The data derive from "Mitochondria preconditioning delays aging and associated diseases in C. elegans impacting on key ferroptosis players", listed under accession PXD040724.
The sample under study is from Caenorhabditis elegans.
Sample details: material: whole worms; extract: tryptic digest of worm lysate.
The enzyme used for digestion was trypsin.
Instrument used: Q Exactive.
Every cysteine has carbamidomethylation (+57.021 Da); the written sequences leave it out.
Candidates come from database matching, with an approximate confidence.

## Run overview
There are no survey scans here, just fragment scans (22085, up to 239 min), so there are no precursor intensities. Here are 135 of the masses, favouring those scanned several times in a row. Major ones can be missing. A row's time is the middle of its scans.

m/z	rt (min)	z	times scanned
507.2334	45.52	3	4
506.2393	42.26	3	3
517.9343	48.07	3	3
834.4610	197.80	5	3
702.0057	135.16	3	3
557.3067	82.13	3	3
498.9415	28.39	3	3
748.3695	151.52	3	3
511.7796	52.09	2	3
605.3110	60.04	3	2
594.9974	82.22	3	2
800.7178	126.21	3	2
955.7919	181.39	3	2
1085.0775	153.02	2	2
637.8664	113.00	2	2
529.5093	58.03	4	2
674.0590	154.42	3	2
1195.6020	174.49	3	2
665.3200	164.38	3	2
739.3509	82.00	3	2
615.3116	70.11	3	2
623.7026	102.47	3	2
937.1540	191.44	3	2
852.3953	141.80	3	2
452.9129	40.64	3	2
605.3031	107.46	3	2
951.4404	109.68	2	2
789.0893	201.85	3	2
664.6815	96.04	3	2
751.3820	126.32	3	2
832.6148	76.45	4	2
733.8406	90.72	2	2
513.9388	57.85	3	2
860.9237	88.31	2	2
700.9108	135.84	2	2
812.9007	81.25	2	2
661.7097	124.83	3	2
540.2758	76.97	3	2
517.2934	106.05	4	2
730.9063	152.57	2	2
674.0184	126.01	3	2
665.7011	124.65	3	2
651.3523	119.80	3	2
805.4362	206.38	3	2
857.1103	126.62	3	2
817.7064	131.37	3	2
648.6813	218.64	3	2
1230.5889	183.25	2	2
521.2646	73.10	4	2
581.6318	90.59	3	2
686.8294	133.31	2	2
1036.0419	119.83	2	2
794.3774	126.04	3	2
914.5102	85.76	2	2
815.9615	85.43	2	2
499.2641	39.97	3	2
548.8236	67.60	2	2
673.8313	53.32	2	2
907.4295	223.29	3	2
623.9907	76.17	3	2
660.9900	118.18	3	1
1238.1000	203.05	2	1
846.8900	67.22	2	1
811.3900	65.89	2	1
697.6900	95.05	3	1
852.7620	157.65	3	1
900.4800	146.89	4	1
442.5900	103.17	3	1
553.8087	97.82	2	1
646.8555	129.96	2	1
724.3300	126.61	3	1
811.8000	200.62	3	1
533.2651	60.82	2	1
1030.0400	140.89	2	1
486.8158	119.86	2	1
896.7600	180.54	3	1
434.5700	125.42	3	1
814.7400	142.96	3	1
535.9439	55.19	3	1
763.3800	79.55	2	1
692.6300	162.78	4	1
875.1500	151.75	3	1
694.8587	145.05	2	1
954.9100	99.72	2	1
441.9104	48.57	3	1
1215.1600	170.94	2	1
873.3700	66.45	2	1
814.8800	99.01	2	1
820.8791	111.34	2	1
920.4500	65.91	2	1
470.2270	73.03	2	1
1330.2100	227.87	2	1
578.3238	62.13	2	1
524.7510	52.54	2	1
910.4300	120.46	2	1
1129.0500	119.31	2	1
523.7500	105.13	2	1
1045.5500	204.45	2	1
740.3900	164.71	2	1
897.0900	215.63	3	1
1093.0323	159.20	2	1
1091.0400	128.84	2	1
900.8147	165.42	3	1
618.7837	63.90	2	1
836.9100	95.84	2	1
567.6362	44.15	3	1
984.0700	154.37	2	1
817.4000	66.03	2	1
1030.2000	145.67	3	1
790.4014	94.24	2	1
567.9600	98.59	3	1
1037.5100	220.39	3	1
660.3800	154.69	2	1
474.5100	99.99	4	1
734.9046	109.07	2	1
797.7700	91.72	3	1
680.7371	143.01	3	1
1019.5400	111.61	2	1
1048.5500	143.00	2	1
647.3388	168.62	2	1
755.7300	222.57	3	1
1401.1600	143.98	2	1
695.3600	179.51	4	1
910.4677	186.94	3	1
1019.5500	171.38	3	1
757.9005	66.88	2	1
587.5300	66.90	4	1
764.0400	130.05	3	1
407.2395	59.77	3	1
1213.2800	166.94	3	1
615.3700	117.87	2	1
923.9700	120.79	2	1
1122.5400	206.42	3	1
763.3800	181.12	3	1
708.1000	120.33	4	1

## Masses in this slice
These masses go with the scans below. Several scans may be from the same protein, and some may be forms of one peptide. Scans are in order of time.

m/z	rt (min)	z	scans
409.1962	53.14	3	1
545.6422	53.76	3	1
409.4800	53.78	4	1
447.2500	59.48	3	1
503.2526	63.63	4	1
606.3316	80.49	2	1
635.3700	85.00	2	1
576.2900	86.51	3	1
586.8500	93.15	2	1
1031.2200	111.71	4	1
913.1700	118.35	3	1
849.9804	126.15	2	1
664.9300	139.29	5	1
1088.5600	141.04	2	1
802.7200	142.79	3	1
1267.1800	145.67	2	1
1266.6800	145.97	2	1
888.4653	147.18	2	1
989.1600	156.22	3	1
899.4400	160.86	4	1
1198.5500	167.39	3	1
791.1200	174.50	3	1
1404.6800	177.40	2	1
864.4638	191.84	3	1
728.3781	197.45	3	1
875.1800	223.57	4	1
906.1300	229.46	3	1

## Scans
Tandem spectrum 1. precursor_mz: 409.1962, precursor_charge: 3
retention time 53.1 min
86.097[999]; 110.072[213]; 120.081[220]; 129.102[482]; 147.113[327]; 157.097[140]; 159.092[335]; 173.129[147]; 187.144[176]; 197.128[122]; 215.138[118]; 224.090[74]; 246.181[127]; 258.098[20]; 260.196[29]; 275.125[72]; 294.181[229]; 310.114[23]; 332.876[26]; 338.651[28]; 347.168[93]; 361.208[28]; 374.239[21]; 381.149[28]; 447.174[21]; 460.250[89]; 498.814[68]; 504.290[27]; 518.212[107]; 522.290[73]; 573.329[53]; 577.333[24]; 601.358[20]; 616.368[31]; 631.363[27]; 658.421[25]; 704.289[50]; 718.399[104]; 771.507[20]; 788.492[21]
Explained peaks:
y1 +K 147.113
y2 +F 294.181
y4 +ID 522.290
b2 +HH 275.125
b4 +GD 447.174
b4++ 224.090
b5 +A 518.212
b6 +W 704.289
y1-H2O 129.102
int. HGD 310.114
int. HGDA 381.149
Imm-L/I 86.097
Imm-H 110.072
Imm-F 120.081
Imm-W 159.092
Call: HHGDAWIDFK, near certain, 99%
Source protein: Reticulon-like protein (ret-1, G5EDI2)

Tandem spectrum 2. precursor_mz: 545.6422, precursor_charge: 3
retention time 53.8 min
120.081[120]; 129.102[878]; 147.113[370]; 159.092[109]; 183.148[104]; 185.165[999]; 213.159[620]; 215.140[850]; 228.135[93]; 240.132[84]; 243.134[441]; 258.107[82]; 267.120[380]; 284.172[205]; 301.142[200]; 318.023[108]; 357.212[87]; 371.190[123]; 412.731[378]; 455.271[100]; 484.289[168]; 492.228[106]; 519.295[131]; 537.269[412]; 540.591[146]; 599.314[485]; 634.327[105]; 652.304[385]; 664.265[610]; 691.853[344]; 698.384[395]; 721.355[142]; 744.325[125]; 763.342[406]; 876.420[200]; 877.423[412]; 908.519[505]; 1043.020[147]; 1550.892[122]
Explained peaks:
y1 +K 147.113
y2 +H 284.172
y4 +SL 484.289
y5 +D 599.314
y6 +V 698.384
y8 +PI 908.519
b2 +IE 243.134
b3 +Q 371.190
b7++ 412.731
y1-H2O 129.102
a2 215.140
int. VKE 357.212
Call: IEQVKEPIVDSLHK, near certain, 99%
Source protein: Reticulon-like protein (ret-1, G5EDI2)

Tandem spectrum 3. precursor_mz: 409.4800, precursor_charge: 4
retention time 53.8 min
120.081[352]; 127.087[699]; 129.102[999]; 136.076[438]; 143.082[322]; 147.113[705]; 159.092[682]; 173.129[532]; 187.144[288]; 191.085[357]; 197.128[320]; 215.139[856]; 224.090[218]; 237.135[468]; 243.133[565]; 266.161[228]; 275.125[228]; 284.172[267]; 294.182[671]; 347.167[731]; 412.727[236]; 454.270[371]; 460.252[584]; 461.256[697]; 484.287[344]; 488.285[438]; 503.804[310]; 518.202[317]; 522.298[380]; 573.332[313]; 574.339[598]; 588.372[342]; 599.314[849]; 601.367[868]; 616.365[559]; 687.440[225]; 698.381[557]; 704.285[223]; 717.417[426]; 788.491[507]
The same neutral mass as scan 2, in a different charge state and at about the same time. Shared peaks include that scan's b2, b7++, y1, y2, y4, y5 and y6.
Explained peaks:
y1 +K 147.113
y2 +H 284.172
y4 +SL 484.287
y5 +D 599.314
y6 +V 698.381
b2 +IE 243.133
b7++ 412.727
y1-H2O 129.102
y2-H2O 266.161
a2 215.139
Call: IEQVKEPIVDSLHK, very likely, 90%
Source protein: Reticulon-like protein (ret-1, G5EDI2)

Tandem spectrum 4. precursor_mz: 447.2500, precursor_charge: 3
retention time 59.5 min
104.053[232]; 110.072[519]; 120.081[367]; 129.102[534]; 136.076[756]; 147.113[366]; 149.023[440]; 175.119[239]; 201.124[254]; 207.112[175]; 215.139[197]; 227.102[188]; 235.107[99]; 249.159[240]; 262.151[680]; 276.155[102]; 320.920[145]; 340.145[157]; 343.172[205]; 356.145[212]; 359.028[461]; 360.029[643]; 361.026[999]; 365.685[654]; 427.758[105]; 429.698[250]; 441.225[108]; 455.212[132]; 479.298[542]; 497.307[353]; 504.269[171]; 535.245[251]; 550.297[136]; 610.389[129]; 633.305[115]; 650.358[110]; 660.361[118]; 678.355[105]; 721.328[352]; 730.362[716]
Explained peaks:
y1 +K 147.113
y2 +E 276.155
y4 +EV 504.269
y5 +E 633.305
y6 +P 730.362
y6++ 365.685
b5 497.307
b5++ 249.159
b6 +I 610.389
y1-H2O 129.102
b5-H2O 479.298
int. PEE 356.145
int. PEEV 455.212
Call: KGPLTIPEEVEK, very likely, 90%
Source protein: Reticulon-like protein (ret-1, G5EDI2)

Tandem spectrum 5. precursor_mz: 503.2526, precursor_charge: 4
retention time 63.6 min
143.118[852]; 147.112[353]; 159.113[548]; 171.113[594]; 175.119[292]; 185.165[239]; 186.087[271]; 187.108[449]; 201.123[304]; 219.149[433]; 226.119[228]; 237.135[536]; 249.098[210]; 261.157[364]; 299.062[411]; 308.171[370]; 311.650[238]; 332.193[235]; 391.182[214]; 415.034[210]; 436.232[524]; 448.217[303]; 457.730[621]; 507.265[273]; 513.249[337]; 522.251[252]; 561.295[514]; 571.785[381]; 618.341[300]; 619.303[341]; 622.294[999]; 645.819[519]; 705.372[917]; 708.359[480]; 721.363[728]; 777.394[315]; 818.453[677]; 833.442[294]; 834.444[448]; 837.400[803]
Explained peaks:
y1 +K 147.112
y2 +N 261.157
y3 +A 332.193
y7 777.394
y8++ +H 457.730
y9++ +E 522.251
y10++ +V 571.785
b2 +VH 237.135
b3 +A 308.171
b4 +Q 436.232
b5 +A 507.265
b6 +D 622.294
b6++ 311.650
b7 +V 721.363
y9-H2O++ 513.249
Call: VHAQADVFVEHATCIANK, near certain, 99%
Source protein: Reticulon-like protein (ret-1, G5EDI2)

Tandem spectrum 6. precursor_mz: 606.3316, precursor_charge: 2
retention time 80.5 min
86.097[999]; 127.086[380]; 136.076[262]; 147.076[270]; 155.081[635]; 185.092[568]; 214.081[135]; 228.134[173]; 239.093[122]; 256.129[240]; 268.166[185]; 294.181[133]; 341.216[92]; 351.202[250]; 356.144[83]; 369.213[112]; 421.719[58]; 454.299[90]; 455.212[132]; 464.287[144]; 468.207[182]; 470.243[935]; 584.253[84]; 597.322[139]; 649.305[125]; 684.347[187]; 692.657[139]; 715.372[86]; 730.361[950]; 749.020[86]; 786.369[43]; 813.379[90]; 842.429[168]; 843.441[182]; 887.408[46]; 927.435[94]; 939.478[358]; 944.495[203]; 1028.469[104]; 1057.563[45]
Explained peaks:
y6 730.361
y7 +I 843.441
y8 +T 944.495
b2 +GP 155.081
b3 +L 268.166
b4 +T 369.213
b4-H2O 351.202
b5-H2O 464.287
a2 127.086
a4 341.216
precursor-H2O++ 597.322
int. PEE 356.144
int. PEEV 455.212
int. PEEVE 584.253
Imm-L/I 86.097
Call: GPLTIPEEVEK, very likely, 90%
Source protein: Reticulon-like protein (ret-1, G5EDI2)

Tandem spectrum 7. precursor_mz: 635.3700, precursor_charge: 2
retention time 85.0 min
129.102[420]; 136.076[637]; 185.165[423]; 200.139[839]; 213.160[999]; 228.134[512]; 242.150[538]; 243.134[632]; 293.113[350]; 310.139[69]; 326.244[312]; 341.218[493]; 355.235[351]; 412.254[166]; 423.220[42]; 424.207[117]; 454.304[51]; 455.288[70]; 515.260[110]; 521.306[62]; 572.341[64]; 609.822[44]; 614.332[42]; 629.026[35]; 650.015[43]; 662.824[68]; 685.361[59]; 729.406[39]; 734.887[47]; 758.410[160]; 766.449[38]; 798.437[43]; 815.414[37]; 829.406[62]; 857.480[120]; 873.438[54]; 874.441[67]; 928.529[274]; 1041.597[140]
Explained peaks: no assignments
Call: no peptide assigned

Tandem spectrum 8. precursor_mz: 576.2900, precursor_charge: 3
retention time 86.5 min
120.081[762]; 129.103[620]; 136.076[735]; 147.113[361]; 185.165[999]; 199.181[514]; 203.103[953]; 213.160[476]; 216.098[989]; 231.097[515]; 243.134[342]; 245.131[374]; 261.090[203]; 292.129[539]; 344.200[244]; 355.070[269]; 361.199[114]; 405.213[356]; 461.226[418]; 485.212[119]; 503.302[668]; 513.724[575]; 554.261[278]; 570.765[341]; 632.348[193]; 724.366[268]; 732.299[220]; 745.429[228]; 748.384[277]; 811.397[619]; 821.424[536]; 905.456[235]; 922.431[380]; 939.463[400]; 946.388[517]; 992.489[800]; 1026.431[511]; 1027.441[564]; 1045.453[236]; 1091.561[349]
Explained peaks:
y1 +K 147.113
y4 +PMK 503.302
y5 +E 632.348
y6 +I 745.429
y7 +C 905.456
y8 +S 992.489
y9 +V 1091.561
y13++ 748.384
b2 +TE 231.097
y1-H2O 129.103
a2 203.103
int. SGF 292.129
int. SGFI 405.213
Imm-F 120.081
Call: TESGFIVSCIEPMKK isolated at M+1, near certain, 99%
Source protein: DUF3598 domain-containing protein (C05D2.8, O45136)

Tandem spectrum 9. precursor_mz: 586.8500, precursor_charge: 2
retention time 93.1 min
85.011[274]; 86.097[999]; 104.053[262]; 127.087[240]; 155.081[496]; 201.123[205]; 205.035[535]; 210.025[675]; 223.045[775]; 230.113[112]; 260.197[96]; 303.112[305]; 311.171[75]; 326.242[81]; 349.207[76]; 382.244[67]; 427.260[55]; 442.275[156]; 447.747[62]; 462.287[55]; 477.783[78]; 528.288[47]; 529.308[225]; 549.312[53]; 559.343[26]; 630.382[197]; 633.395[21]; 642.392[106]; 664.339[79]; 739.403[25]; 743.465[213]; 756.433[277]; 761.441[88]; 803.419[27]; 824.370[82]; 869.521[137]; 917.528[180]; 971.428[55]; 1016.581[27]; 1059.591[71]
Explained peaks:
y2 +LK 260.197
y5 +EAV 559.343
y6 +A 630.382
y7 +L 743.465
b2 +IS 201.123
y8-H2O++ 427.260
y9-H2O++ 477.783
Imm-L/I 86.097
Call: ISTQLAEAVLK, near certain, 99%
Source protein: NAD(P)-binding domain-containing protein (rml-5, Q95XM5)

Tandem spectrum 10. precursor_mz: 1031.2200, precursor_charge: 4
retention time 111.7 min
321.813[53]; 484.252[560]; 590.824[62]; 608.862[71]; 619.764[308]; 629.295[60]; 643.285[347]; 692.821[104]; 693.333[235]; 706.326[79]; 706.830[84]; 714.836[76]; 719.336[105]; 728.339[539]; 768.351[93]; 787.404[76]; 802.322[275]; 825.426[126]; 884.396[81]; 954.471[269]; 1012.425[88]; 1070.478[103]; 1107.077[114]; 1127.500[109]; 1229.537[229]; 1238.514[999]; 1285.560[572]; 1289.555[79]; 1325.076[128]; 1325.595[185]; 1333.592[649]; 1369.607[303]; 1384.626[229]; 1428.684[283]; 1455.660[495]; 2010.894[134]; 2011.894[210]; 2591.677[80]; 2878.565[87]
Explained peaks:
y6 768.351
y8 +ED 1012.425
y10 +PE 1238.514
y10++ 619.764
y17 2010.894
y19++ +DK 1127.500
y23++ 1333.592
b4 484.252
b7 +PPF 825.426
b8 +E 954.471
b11 +TDD 1285.560
b11++ 643.285
b12 +V 1384.626
b12++ 692.821
b13 +A 1455.660
b13++ 728.339
y23-NH3++ 1325.076
b13-H2O++ 719.336
y17 M+1 2011.894
Call: REPTPPFETDDVAPLSDDKPQFGNQTPEEDETTFDR isolated at M+1, likely, 80%; or REPTPPFETDDVAPLSDDKPQFGN(+0.98)QTPEEDETTFDR, long shot, 5%
Source protein: Reticulon-like protein (ret-1, G5EDI2)

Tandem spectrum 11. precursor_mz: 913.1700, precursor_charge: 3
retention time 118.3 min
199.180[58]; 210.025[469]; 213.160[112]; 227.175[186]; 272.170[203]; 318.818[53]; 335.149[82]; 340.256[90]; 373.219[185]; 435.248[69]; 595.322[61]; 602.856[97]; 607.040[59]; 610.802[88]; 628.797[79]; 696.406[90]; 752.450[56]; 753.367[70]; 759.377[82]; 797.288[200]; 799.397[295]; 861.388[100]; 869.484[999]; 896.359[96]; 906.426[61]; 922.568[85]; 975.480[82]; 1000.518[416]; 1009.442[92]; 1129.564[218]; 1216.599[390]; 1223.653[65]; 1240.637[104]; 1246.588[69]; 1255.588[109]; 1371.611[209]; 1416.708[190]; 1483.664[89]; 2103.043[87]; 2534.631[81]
Explained peaks:
y2 +PR 272.170
y3 +T 373.219
y8 869.484
y8++ 435.248
y9 +M 1000.518
y10 +E 1129.564
y11 +S 1216.599
y13 +SL 1416.708
b2 +VI 213.160
b9 922.568
b12-H2O++ 602.856
b14-NH3++ 696.406
b15-H2O++ 752.450
Call: VISNLKPGIAQTVSLSEMPAQSLTPR, very likely, 90%
Source protein: TEP1-F (tep-1, Q7YTU0)

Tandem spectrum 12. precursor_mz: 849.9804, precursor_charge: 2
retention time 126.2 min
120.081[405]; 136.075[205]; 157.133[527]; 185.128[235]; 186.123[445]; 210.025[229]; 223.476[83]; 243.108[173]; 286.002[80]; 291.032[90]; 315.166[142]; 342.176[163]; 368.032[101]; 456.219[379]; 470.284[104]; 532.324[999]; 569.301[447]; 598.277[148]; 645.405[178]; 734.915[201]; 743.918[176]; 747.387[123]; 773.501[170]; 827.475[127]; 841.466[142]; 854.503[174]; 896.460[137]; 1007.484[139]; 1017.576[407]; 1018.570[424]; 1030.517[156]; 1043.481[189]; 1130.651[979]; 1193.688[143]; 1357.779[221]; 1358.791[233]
Explained peaks:
y4 532.324
y5 +L 645.405
y6 +K 773.501
y8 +DE 1017.576
y9 +I 1130.651
y11 +NI 1357.779
b3 +NVQ 342.176
b4 +N 456.219
b5 +I 569.301
y12-NH3++ 734.915
a2 186.123
precursor-NH3++ 841.466
int. QN 243.108
Imm-F 120.081
y8 M+1 1018.570
y11 M+1 1358.791
Call: NVQNIIDEKLPFLR, near certain, 99%
Source protein: Reticulon-like protein (ret-1, G5EDI2)

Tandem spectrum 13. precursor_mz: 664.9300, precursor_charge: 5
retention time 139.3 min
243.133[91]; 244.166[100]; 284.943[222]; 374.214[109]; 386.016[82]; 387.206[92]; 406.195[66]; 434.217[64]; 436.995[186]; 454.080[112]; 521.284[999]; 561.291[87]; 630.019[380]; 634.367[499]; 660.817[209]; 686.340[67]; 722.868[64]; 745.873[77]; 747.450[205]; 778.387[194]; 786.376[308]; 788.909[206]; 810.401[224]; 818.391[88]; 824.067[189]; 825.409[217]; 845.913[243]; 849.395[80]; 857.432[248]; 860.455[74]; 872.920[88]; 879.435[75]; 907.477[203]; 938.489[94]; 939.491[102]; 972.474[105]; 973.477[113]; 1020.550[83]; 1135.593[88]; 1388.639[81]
Explained peaks:
y3 +QAR 374.214
y4 +F 521.284
y5 +I 634.367
y6 +I 747.450
y7 +C 907.477
y8 +L 1020.550
y9 +D 1135.593
y13++ 788.909
y16++ +HDD 972.474
y19+++ +YLL 778.387
b14++ 872.920
b17+++ +PSK 686.340
int. LE 243.133
int. LCI 387.206
int. LEY 406.195
Call: NDKPYQLEYLLHDDPSKEDLCIIFQAR, very likely, 90%
Source protein: MD-2-related lipid-recognition domain-containing protein (CELE_F42A10.6, Q20311)

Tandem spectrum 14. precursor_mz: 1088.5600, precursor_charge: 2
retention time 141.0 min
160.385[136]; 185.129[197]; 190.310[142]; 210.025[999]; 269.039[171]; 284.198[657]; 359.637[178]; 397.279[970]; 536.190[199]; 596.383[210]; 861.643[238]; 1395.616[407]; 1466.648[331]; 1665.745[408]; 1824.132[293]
Explained peaks:
y11 1395.616
y12 +A 1466.648
y15 +GAA 1665.745
b2 +AL 185.129
b3 +V 284.198
b4 +L 397.279
Call: ALVLIGAAANDQELQENMFK isolated at M+1, very likely, 90%
Source protein: Exportin-4 (CELE_Y69A2AR.16, Q95XI7)

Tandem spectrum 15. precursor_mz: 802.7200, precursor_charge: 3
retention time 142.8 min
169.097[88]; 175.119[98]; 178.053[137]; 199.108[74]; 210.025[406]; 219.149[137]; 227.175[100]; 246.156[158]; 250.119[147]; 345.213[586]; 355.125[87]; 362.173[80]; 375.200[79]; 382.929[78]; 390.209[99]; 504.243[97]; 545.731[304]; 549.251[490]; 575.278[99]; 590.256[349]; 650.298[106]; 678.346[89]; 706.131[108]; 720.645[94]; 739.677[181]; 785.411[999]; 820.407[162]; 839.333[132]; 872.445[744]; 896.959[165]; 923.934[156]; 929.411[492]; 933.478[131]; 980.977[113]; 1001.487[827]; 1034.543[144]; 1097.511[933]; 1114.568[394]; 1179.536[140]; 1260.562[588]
Explained peaks:
y1 +R 175.119
y2 +A 246.156
y3 +E 375.200
y4 +E 504.243
y5 +A 575.278
y7 +PI 785.411
y8 +S 872.445
y9 +E 1001.487
y10 +L 1114.568
b7 839.333
a2 250.119
Call: NYFNDNAPTAALLESPIAEEAR, very likely, 90%
Source protein: Reticulon-like protein (ret-1, G5EDI2)

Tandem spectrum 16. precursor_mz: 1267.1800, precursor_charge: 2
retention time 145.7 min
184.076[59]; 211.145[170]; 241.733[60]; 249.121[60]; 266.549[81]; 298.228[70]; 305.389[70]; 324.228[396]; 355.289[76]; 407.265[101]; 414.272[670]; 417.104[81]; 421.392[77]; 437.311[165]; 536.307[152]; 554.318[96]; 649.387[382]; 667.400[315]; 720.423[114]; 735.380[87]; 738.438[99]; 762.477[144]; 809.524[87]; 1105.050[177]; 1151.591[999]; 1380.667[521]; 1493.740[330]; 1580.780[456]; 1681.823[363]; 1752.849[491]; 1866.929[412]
Explained peaks:
y4 414.272
y11 1151.591
y13 +ND 1380.667
y14 +I 1493.740
y15 +S 1580.780
y16 +T 1681.823
y17 +A 1752.849
b5 554.318
b6 +L 667.400
b5-H2O 536.307
b6-H2O 649.387
b7-H2O 762.477
int. PL 211.145
int. PLL 324.228
int. PLLI 437.311
Call: LTEPLLIATSINDPSSTYTTPGLK isolated at M+1, very likely, 90%
Source protein: MD-2-related lipid-recognition domain-containing protein (CELE_F42A10.6, Q20311)

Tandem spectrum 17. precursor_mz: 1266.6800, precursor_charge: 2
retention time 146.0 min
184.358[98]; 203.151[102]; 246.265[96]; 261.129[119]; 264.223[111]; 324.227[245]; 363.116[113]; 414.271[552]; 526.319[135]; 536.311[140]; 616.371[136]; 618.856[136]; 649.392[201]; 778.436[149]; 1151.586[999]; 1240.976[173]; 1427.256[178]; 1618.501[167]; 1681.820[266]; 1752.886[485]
Explained peaks:
y4 414.271
y6 +TT 616.371
y11 1151.586
y16 1681.820
y17 +A 1752.886
b5-H2O 536.311
b6-H2O 649.392
int. PLL 324.227
Call: LTEPLLIATSINDPSSTYTTPGLK, toss-up, 60%
Source protein: MD-2-related lipid-recognition domain-containing protein (CELE_F42A10.6, Q20311), if the peptide is right

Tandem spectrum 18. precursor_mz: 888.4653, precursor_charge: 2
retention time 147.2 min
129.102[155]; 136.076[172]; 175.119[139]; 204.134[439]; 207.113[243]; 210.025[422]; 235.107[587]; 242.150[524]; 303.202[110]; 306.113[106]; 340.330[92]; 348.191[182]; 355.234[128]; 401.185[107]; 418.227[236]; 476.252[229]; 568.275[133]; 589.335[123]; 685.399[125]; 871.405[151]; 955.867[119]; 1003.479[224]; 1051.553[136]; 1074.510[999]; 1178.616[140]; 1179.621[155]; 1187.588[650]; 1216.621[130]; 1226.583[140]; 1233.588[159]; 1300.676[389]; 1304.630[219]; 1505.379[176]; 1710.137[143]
Explained peaks:
y2 +GK 204.134
y3 +V 303.202
y4 +D 418.227
y10 1003.479
y11 +A 1074.510
y12 +L 1187.588
y13 +L 1300.676
b2 +SF 235.107
b3 +L 348.191
b4 +Q 476.252
b5 +L 589.335
y1-H2O 129.102
b6-NH3 685.399
a2 207.113
int. LQ 242.150
int. LQL 355.234
Call: SFLQLLADNEGAVDVGK, near certain, 99%
Source protein: TEP1-F (tep-1, Q7YTU0)

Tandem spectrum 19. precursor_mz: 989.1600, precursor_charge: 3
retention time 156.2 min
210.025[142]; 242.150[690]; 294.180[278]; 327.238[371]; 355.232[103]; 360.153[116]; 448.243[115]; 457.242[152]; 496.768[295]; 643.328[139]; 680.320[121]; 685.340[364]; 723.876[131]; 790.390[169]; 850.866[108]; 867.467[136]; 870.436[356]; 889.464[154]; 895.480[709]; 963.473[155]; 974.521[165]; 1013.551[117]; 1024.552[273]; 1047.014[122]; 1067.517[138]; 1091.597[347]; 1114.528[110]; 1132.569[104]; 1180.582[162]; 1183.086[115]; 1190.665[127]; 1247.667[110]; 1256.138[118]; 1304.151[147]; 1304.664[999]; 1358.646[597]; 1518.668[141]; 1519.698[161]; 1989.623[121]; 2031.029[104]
Explained peaks:
y2 +FK 294.180
y3 +Y 457.242
y4 +W 643.328
y5 +F 790.390
y6 +V 889.464
y10 1358.646
y11 +C 1518.668
b6 685.340
b8 +PL 895.480
b8++ 448.243
b9++ +P 496.768
b10 +V 1091.597
b11 +V 1190.665
y8-H2O 1114.528
y13-NH3++ 850.866
b9-H2O 974.521
Call: RSPLACPLPVVGQACPEENVFWYFK isolated at M+1, near certain, 98%
Source protein: Uncharacterized protein (CELE_F52A8.1, Q20637)

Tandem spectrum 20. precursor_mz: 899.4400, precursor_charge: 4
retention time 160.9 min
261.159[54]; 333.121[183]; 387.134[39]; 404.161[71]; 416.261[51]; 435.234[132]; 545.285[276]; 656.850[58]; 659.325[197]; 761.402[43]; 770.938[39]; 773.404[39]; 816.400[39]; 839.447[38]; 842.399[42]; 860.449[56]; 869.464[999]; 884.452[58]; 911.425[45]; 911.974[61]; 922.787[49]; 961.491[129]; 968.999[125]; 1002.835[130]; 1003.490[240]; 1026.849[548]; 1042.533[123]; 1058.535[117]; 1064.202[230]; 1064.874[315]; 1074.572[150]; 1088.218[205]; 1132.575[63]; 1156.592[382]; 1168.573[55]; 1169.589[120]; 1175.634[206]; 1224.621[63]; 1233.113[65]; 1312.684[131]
Explained peaks:
y3 +LQR 416.261
y6 +IED 773.404
y7 +S 860.449
y8 +T 961.491
y9 +L 1074.572
y10 +T 1175.634
y11 +H 1312.684
y11++ 656.850
y21++ 1233.113
y26+++ 1002.835
y28+++ +LA 1064.202
y31+++ +NMA 1169.589
b3 +SNM 333.121
b4 +A 404.161
y13-H2O++ 761.402
b4-NH3 387.134
Call: SNMALAEIDALSGYRFDAEQVHTLTSIEDLQR isolated at M+1, very likely, 85%
Source protein: TEP1-F (tep-1, Q7YTU0)

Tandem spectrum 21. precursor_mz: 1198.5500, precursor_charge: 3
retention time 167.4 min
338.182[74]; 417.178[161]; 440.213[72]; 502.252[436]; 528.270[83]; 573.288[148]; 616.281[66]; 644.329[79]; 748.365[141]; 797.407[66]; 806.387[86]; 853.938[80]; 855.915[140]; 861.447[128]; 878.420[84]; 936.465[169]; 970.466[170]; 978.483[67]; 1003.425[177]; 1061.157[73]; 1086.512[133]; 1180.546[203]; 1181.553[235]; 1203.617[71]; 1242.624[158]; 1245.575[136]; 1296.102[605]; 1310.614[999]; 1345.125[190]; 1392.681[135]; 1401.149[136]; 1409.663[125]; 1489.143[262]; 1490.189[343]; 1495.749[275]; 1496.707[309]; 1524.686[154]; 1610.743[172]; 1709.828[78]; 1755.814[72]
Explained peaks:
y2 +YR 338.182
y8 970.466
y11 +PGW 1310.614
y13 +GK 1495.749
y13++ 748.365
y14 +D 1610.743
y15 +V 1709.828
y17++ +FV 978.483
y19++ +SE 1086.512
y21++ +GM 1180.546
y24++ +VTE 1345.125
y27++ +ACQ 1524.686
b4 417.178
b6 +QA 616.281
b9 +CQV 1003.425
Call: MGLDQACQVTEGMSEFVVDGKPGWGFAEVEYR isolated at M+1, very likely, 90%
Source protein: DUF3598 domain-containing protein (C05D2.8, O45136)

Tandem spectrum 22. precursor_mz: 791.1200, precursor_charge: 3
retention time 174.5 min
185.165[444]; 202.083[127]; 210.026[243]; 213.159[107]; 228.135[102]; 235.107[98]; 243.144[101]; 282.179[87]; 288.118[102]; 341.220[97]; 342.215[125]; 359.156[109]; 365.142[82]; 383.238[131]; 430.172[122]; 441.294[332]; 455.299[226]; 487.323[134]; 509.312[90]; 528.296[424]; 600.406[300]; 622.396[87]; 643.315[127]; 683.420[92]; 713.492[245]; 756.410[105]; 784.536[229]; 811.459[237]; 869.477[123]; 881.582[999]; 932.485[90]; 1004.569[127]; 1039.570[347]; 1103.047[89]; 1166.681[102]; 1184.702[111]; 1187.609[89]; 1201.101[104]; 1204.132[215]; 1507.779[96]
Explained peaks:
y4 487.323
y5 +I 600.406
y6 +I 713.492
y7 +A 784.536
y8 +P 881.582
y8++ 441.294
y11 +SDT 1184.702
b2 +NK 243.144
b3 +V 342.215
b4 +I 455.299
b7 +NLE 811.459
b9 +LD 1039.570
y11-H2O 1166.681
int. VI-CO 185.165
int. VI 213.159
int. IN 228.135
int. FS 235.107
int. PAI 282.179
int. INL 341.220
int. PAIINL 622.396
Call: NKVINLELDFSDTPAIINLLK isolated at M+1, near certain, 99%
Source protein: MD-2-related lipid-recognition domain-containing protein (CELE_F42A10.6, Q20311)

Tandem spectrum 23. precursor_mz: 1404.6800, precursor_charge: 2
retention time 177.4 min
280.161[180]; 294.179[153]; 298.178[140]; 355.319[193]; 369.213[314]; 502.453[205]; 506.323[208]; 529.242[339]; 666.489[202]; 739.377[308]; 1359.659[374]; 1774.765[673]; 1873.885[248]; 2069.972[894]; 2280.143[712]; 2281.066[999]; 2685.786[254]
Explained peaks:
y2 +FK 294.179
y14 1774.765
y17 +PVV 2069.972
b3 +SPL 298.178
b4 +A 369.213
b5 +C 529.242
b7 +PL 739.377
b3-H2O 280.161
Call: SPLACPLPVVGQACPEENVFWYFK, very likely, 90%
Source protein: Uncharacterized protein (CELE_F52A8.1, Q20637)

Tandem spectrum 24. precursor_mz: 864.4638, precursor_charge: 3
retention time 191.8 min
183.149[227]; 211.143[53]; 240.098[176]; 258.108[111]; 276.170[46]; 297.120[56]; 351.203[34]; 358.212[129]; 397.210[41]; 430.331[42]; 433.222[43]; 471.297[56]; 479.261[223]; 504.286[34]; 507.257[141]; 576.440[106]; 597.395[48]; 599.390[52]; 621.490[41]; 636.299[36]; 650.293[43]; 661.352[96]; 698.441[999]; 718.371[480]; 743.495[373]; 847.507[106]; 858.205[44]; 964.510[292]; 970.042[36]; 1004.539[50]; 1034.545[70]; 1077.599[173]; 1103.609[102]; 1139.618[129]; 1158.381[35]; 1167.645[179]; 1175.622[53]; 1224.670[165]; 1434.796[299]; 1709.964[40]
Explained peaks:
y6 661.352
y7 +G 718.371
y8++ +F 433.222
y9 +V 964.510
y10 +L 1077.599
y11 +F 1224.670
y13 +PI 1434.796
y15 +FK 1709.964
y21++ 1167.645
b2 +EQ 258.108
b2-H2O 240.098
b3-H2O 297.120
b5-H2O 507.257
b6-H2O 636.299
int. PI-CO 183.149
int. PI 211.143
int. FK 276.170
int. PIF 358.212
int. GPIE 397.210
int. PIFL 471.297
Call: EQGPIEEVFKPIFLVFGANSELK, very likely, 90%
Source protein: NAD(P)-binding domain-containing protein (rml-5, Q95XM5)

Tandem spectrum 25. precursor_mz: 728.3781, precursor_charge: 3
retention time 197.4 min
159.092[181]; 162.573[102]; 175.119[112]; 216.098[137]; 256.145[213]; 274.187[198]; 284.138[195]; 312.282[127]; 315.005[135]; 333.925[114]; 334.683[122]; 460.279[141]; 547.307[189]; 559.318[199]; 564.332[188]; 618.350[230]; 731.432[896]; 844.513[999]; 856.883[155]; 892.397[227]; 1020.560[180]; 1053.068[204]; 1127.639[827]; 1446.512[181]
Explained peaks:
y4 460.279
y5 +S 547.307
y6 +A 618.350
y7 +L 731.432
y8 +L 844.513
y10 +PW 1127.639
y10++ 564.332
b2 +TN 216.098
b8-NH3 892.397
int. PW-CO 256.145
int. PW 284.138
Imm-W 159.092
Call: TNMATNLYFPWLLASIAEK, very likely, 90%
Source protein: NAD(P)-binding domain-containing protein (rml-5, Q95XM5)

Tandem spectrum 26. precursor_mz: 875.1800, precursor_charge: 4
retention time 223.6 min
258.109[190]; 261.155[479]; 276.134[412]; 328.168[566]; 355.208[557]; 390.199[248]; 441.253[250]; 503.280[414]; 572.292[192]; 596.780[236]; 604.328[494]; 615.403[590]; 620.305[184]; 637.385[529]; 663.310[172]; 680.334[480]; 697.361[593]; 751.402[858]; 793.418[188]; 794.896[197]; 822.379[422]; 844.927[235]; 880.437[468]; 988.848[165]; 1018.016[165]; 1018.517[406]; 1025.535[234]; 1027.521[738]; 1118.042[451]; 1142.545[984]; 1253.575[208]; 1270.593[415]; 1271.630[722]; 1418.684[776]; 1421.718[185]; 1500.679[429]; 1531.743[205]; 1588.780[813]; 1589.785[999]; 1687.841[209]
Explained peaks:
y3 +HAK 355.208
y9 1027.521
y10 +D 1142.545
y11 +E 1271.630
y12 +F 1418.684
y13 +L 1531.743
y14 +G 1588.780
y14++ 794.896
y15 +V 1687.841
y18++ +AYL 1018.016
y20++ +AE 1118.042
b2 +FQ 276.134
b6 620.305
b8 +MA 822.379
y11-H2O 1253.575
int. QE 258.109
y14 M+1 1589.785
Call: FQSSAVMALQEAAEAYLVGLFEDTNLCAIHAK, very likely, 90%
Source protein: Histone H3 (his-40, K7ZUH9)
Probably co-isolated: INAQGNVLSQWTLPMVLMTEQDFEFTLENK/4 at m/z 874.93, with y2 261.155, y3 390.199, y4 503.280, y5 604.328, b7 697.361, y7 880.437, b10 1025.535, y10 1270.593, y12 1500.679

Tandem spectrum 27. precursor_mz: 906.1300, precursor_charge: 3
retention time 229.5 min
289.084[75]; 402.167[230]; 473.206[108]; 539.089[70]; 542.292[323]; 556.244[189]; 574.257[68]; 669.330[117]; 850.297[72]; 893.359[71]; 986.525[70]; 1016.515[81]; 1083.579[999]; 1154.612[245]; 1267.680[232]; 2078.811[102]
Explained peaks:
y9 986.525
y10 +P 1083.579
y10++ 542.292
y11 +A 1154.612
y12 +L 1267.680
b2 +(+42.01)-MD 289.084
b3 +L 402.167
b4 +A 473.206
b5 +T 574.257
b5-H2O 556.244
b6-H2O 669.330
Call: (+42.01)-MDLATIEGYAQTLLAPPNLVTSEAR, very likely, 90%
Source protein: Exportin-4 (CELE_Y69A2AR.16, Q95XI7)

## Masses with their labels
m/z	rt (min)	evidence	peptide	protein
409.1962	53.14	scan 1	HHGDAWIDFK	ret-1
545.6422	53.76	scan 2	IEQVKEPIVDSLHK	ret-1
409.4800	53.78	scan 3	IEQVKEPIVDSLHK	ret-1
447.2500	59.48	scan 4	KGPLTIPEEVEK	ret-1
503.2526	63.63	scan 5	VHAQADVFVEHATCIANK	ret-1
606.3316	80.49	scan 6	GPLTIPEEVEK	ret-1
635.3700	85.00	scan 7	not assigned	-
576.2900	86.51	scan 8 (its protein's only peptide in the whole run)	TESGFIVSCIEPMKK isolated at M+1	C05D2.8 (rests on one peptide)
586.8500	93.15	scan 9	ISTQLAEAVLK	rml-5
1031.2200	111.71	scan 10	REPTPPFETDDVAPLSDDKPQFGNQTPEEDETTFDR isolated at M+1 (uncertain)	ret-1
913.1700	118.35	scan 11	VISNLKPGIAQTVSLSEMPAQSLTPR	tep-1
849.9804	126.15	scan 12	NVQNIIDEKLPFLR	ret-1
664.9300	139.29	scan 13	NDKPYQLEYLLHDDPSKEDLCIIFQAR	MD-2-related lipid-recognition domain-containing protein (Q20311)
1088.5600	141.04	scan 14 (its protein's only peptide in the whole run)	ALVLIGAAANDQELQENMFK isolated at M+1	Exportin-4 (Q95XI7) (rests on one peptide)
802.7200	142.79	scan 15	NYFNDNAPTAALLESPIAEEAR	ret-1
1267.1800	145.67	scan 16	LTEPLLIATSINDPSSTYTTPGLK isolated at M+1	MD-2-related lipid-recognition domain-containing protein (Q20311)
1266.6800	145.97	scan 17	LTEPLLIATSINDPSSTYTTPGLK (uncertain)	MD-2-related lipid-recognition domain-containing protein (Q20311), if the peptide is right
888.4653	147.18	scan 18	SFLQLLADNEGAVDVGK	tep-1
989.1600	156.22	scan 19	RSPLACPLPVVGQACPEENVFWYFK isolated at M+1	Uncharacterized protein (Q20637)
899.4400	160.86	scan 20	SNMALAEIDALSGYRFDAEQVHTLTSIEDLQR isolated at M+1	tep-1
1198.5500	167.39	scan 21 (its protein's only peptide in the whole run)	MGLDQACQVTEGMSEFVVDGKPGWGFAEVEYR isolated at M+1	C05D2.8 (rests on one peptide)
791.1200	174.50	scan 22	NKVINLELDFSDTPAIINLLK isolated at M+1	MD-2-related lipid-recognition domain-containing protein (Q20311)
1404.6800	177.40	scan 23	SPLACPLPVVGQACPEENVFWYFK	Uncharacterized protein (Q20637)
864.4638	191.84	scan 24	EQGPIEEVFKPIFLVFGANSELK	rml-5
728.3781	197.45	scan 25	TNMATNLYFPWLLASIAEK	rml-5
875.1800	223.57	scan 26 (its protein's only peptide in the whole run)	FQSSAVMALQEAAEAYLVGLFEDTNLCAIHAK	his-40 (rests on one peptide)
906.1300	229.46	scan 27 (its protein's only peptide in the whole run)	(+42.01)-MDLATIEGYAQTLLAPPNLVTSEAR	Exportin-4 (Q95XI7) (rests on one peptide)

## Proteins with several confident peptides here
- Scans 1, 2, 3, 4, 5, 6, 10, 12 and 15: 8 peptides of Reticulon-like protein (ret-1, G5EDI2). These scans cover residues 2817-2838, 2874-2887, 2950-2997, 3089-3098, 3191-3208 and 3278-3291 of its 3303 residues.
- Scans 8 and 21: 2 peptides of DUF3598 domain-containing protein (C05D2.8, O45136). These scans cover residues 163-177 and 391-422 of its 426 residues.
- Scans 9, 24 and 25: 3 peptides of NAD(P)-binding domain-containing protein (rml-5, Q95XM5). These scans cover residues 12-22, 219-241 and 302-320 of its 383 residues.
- Scans 11, 18 and 20: 3 peptides of TEP1-F (tep-1, Q7YTU0). These scans cover residues 87-112, 493-509 and 1373-1404 of its 1516 residues.
- Scans 13, 16 and 22: 3 peptides of MD-2-related lipid-recognition domain-containing protein (CELE_F42A10.6, Q20311). These scans cover residues 59-82 and 124-171 of its 176 residues. Scan 17 may belong here too.
- Scans 14 and 27: 2 peptides of Exportin-4 (CELE_Y69A2AR.16, Q95XI7). These scans cover residues 1-25 and 739-758 of its 1120 residues.
- Scans 19 and 23: 2 peptides of Uncharacterized protein (CELE_F52A8.1, Q20637). These scans cover residues 43-67 of its 110 residues.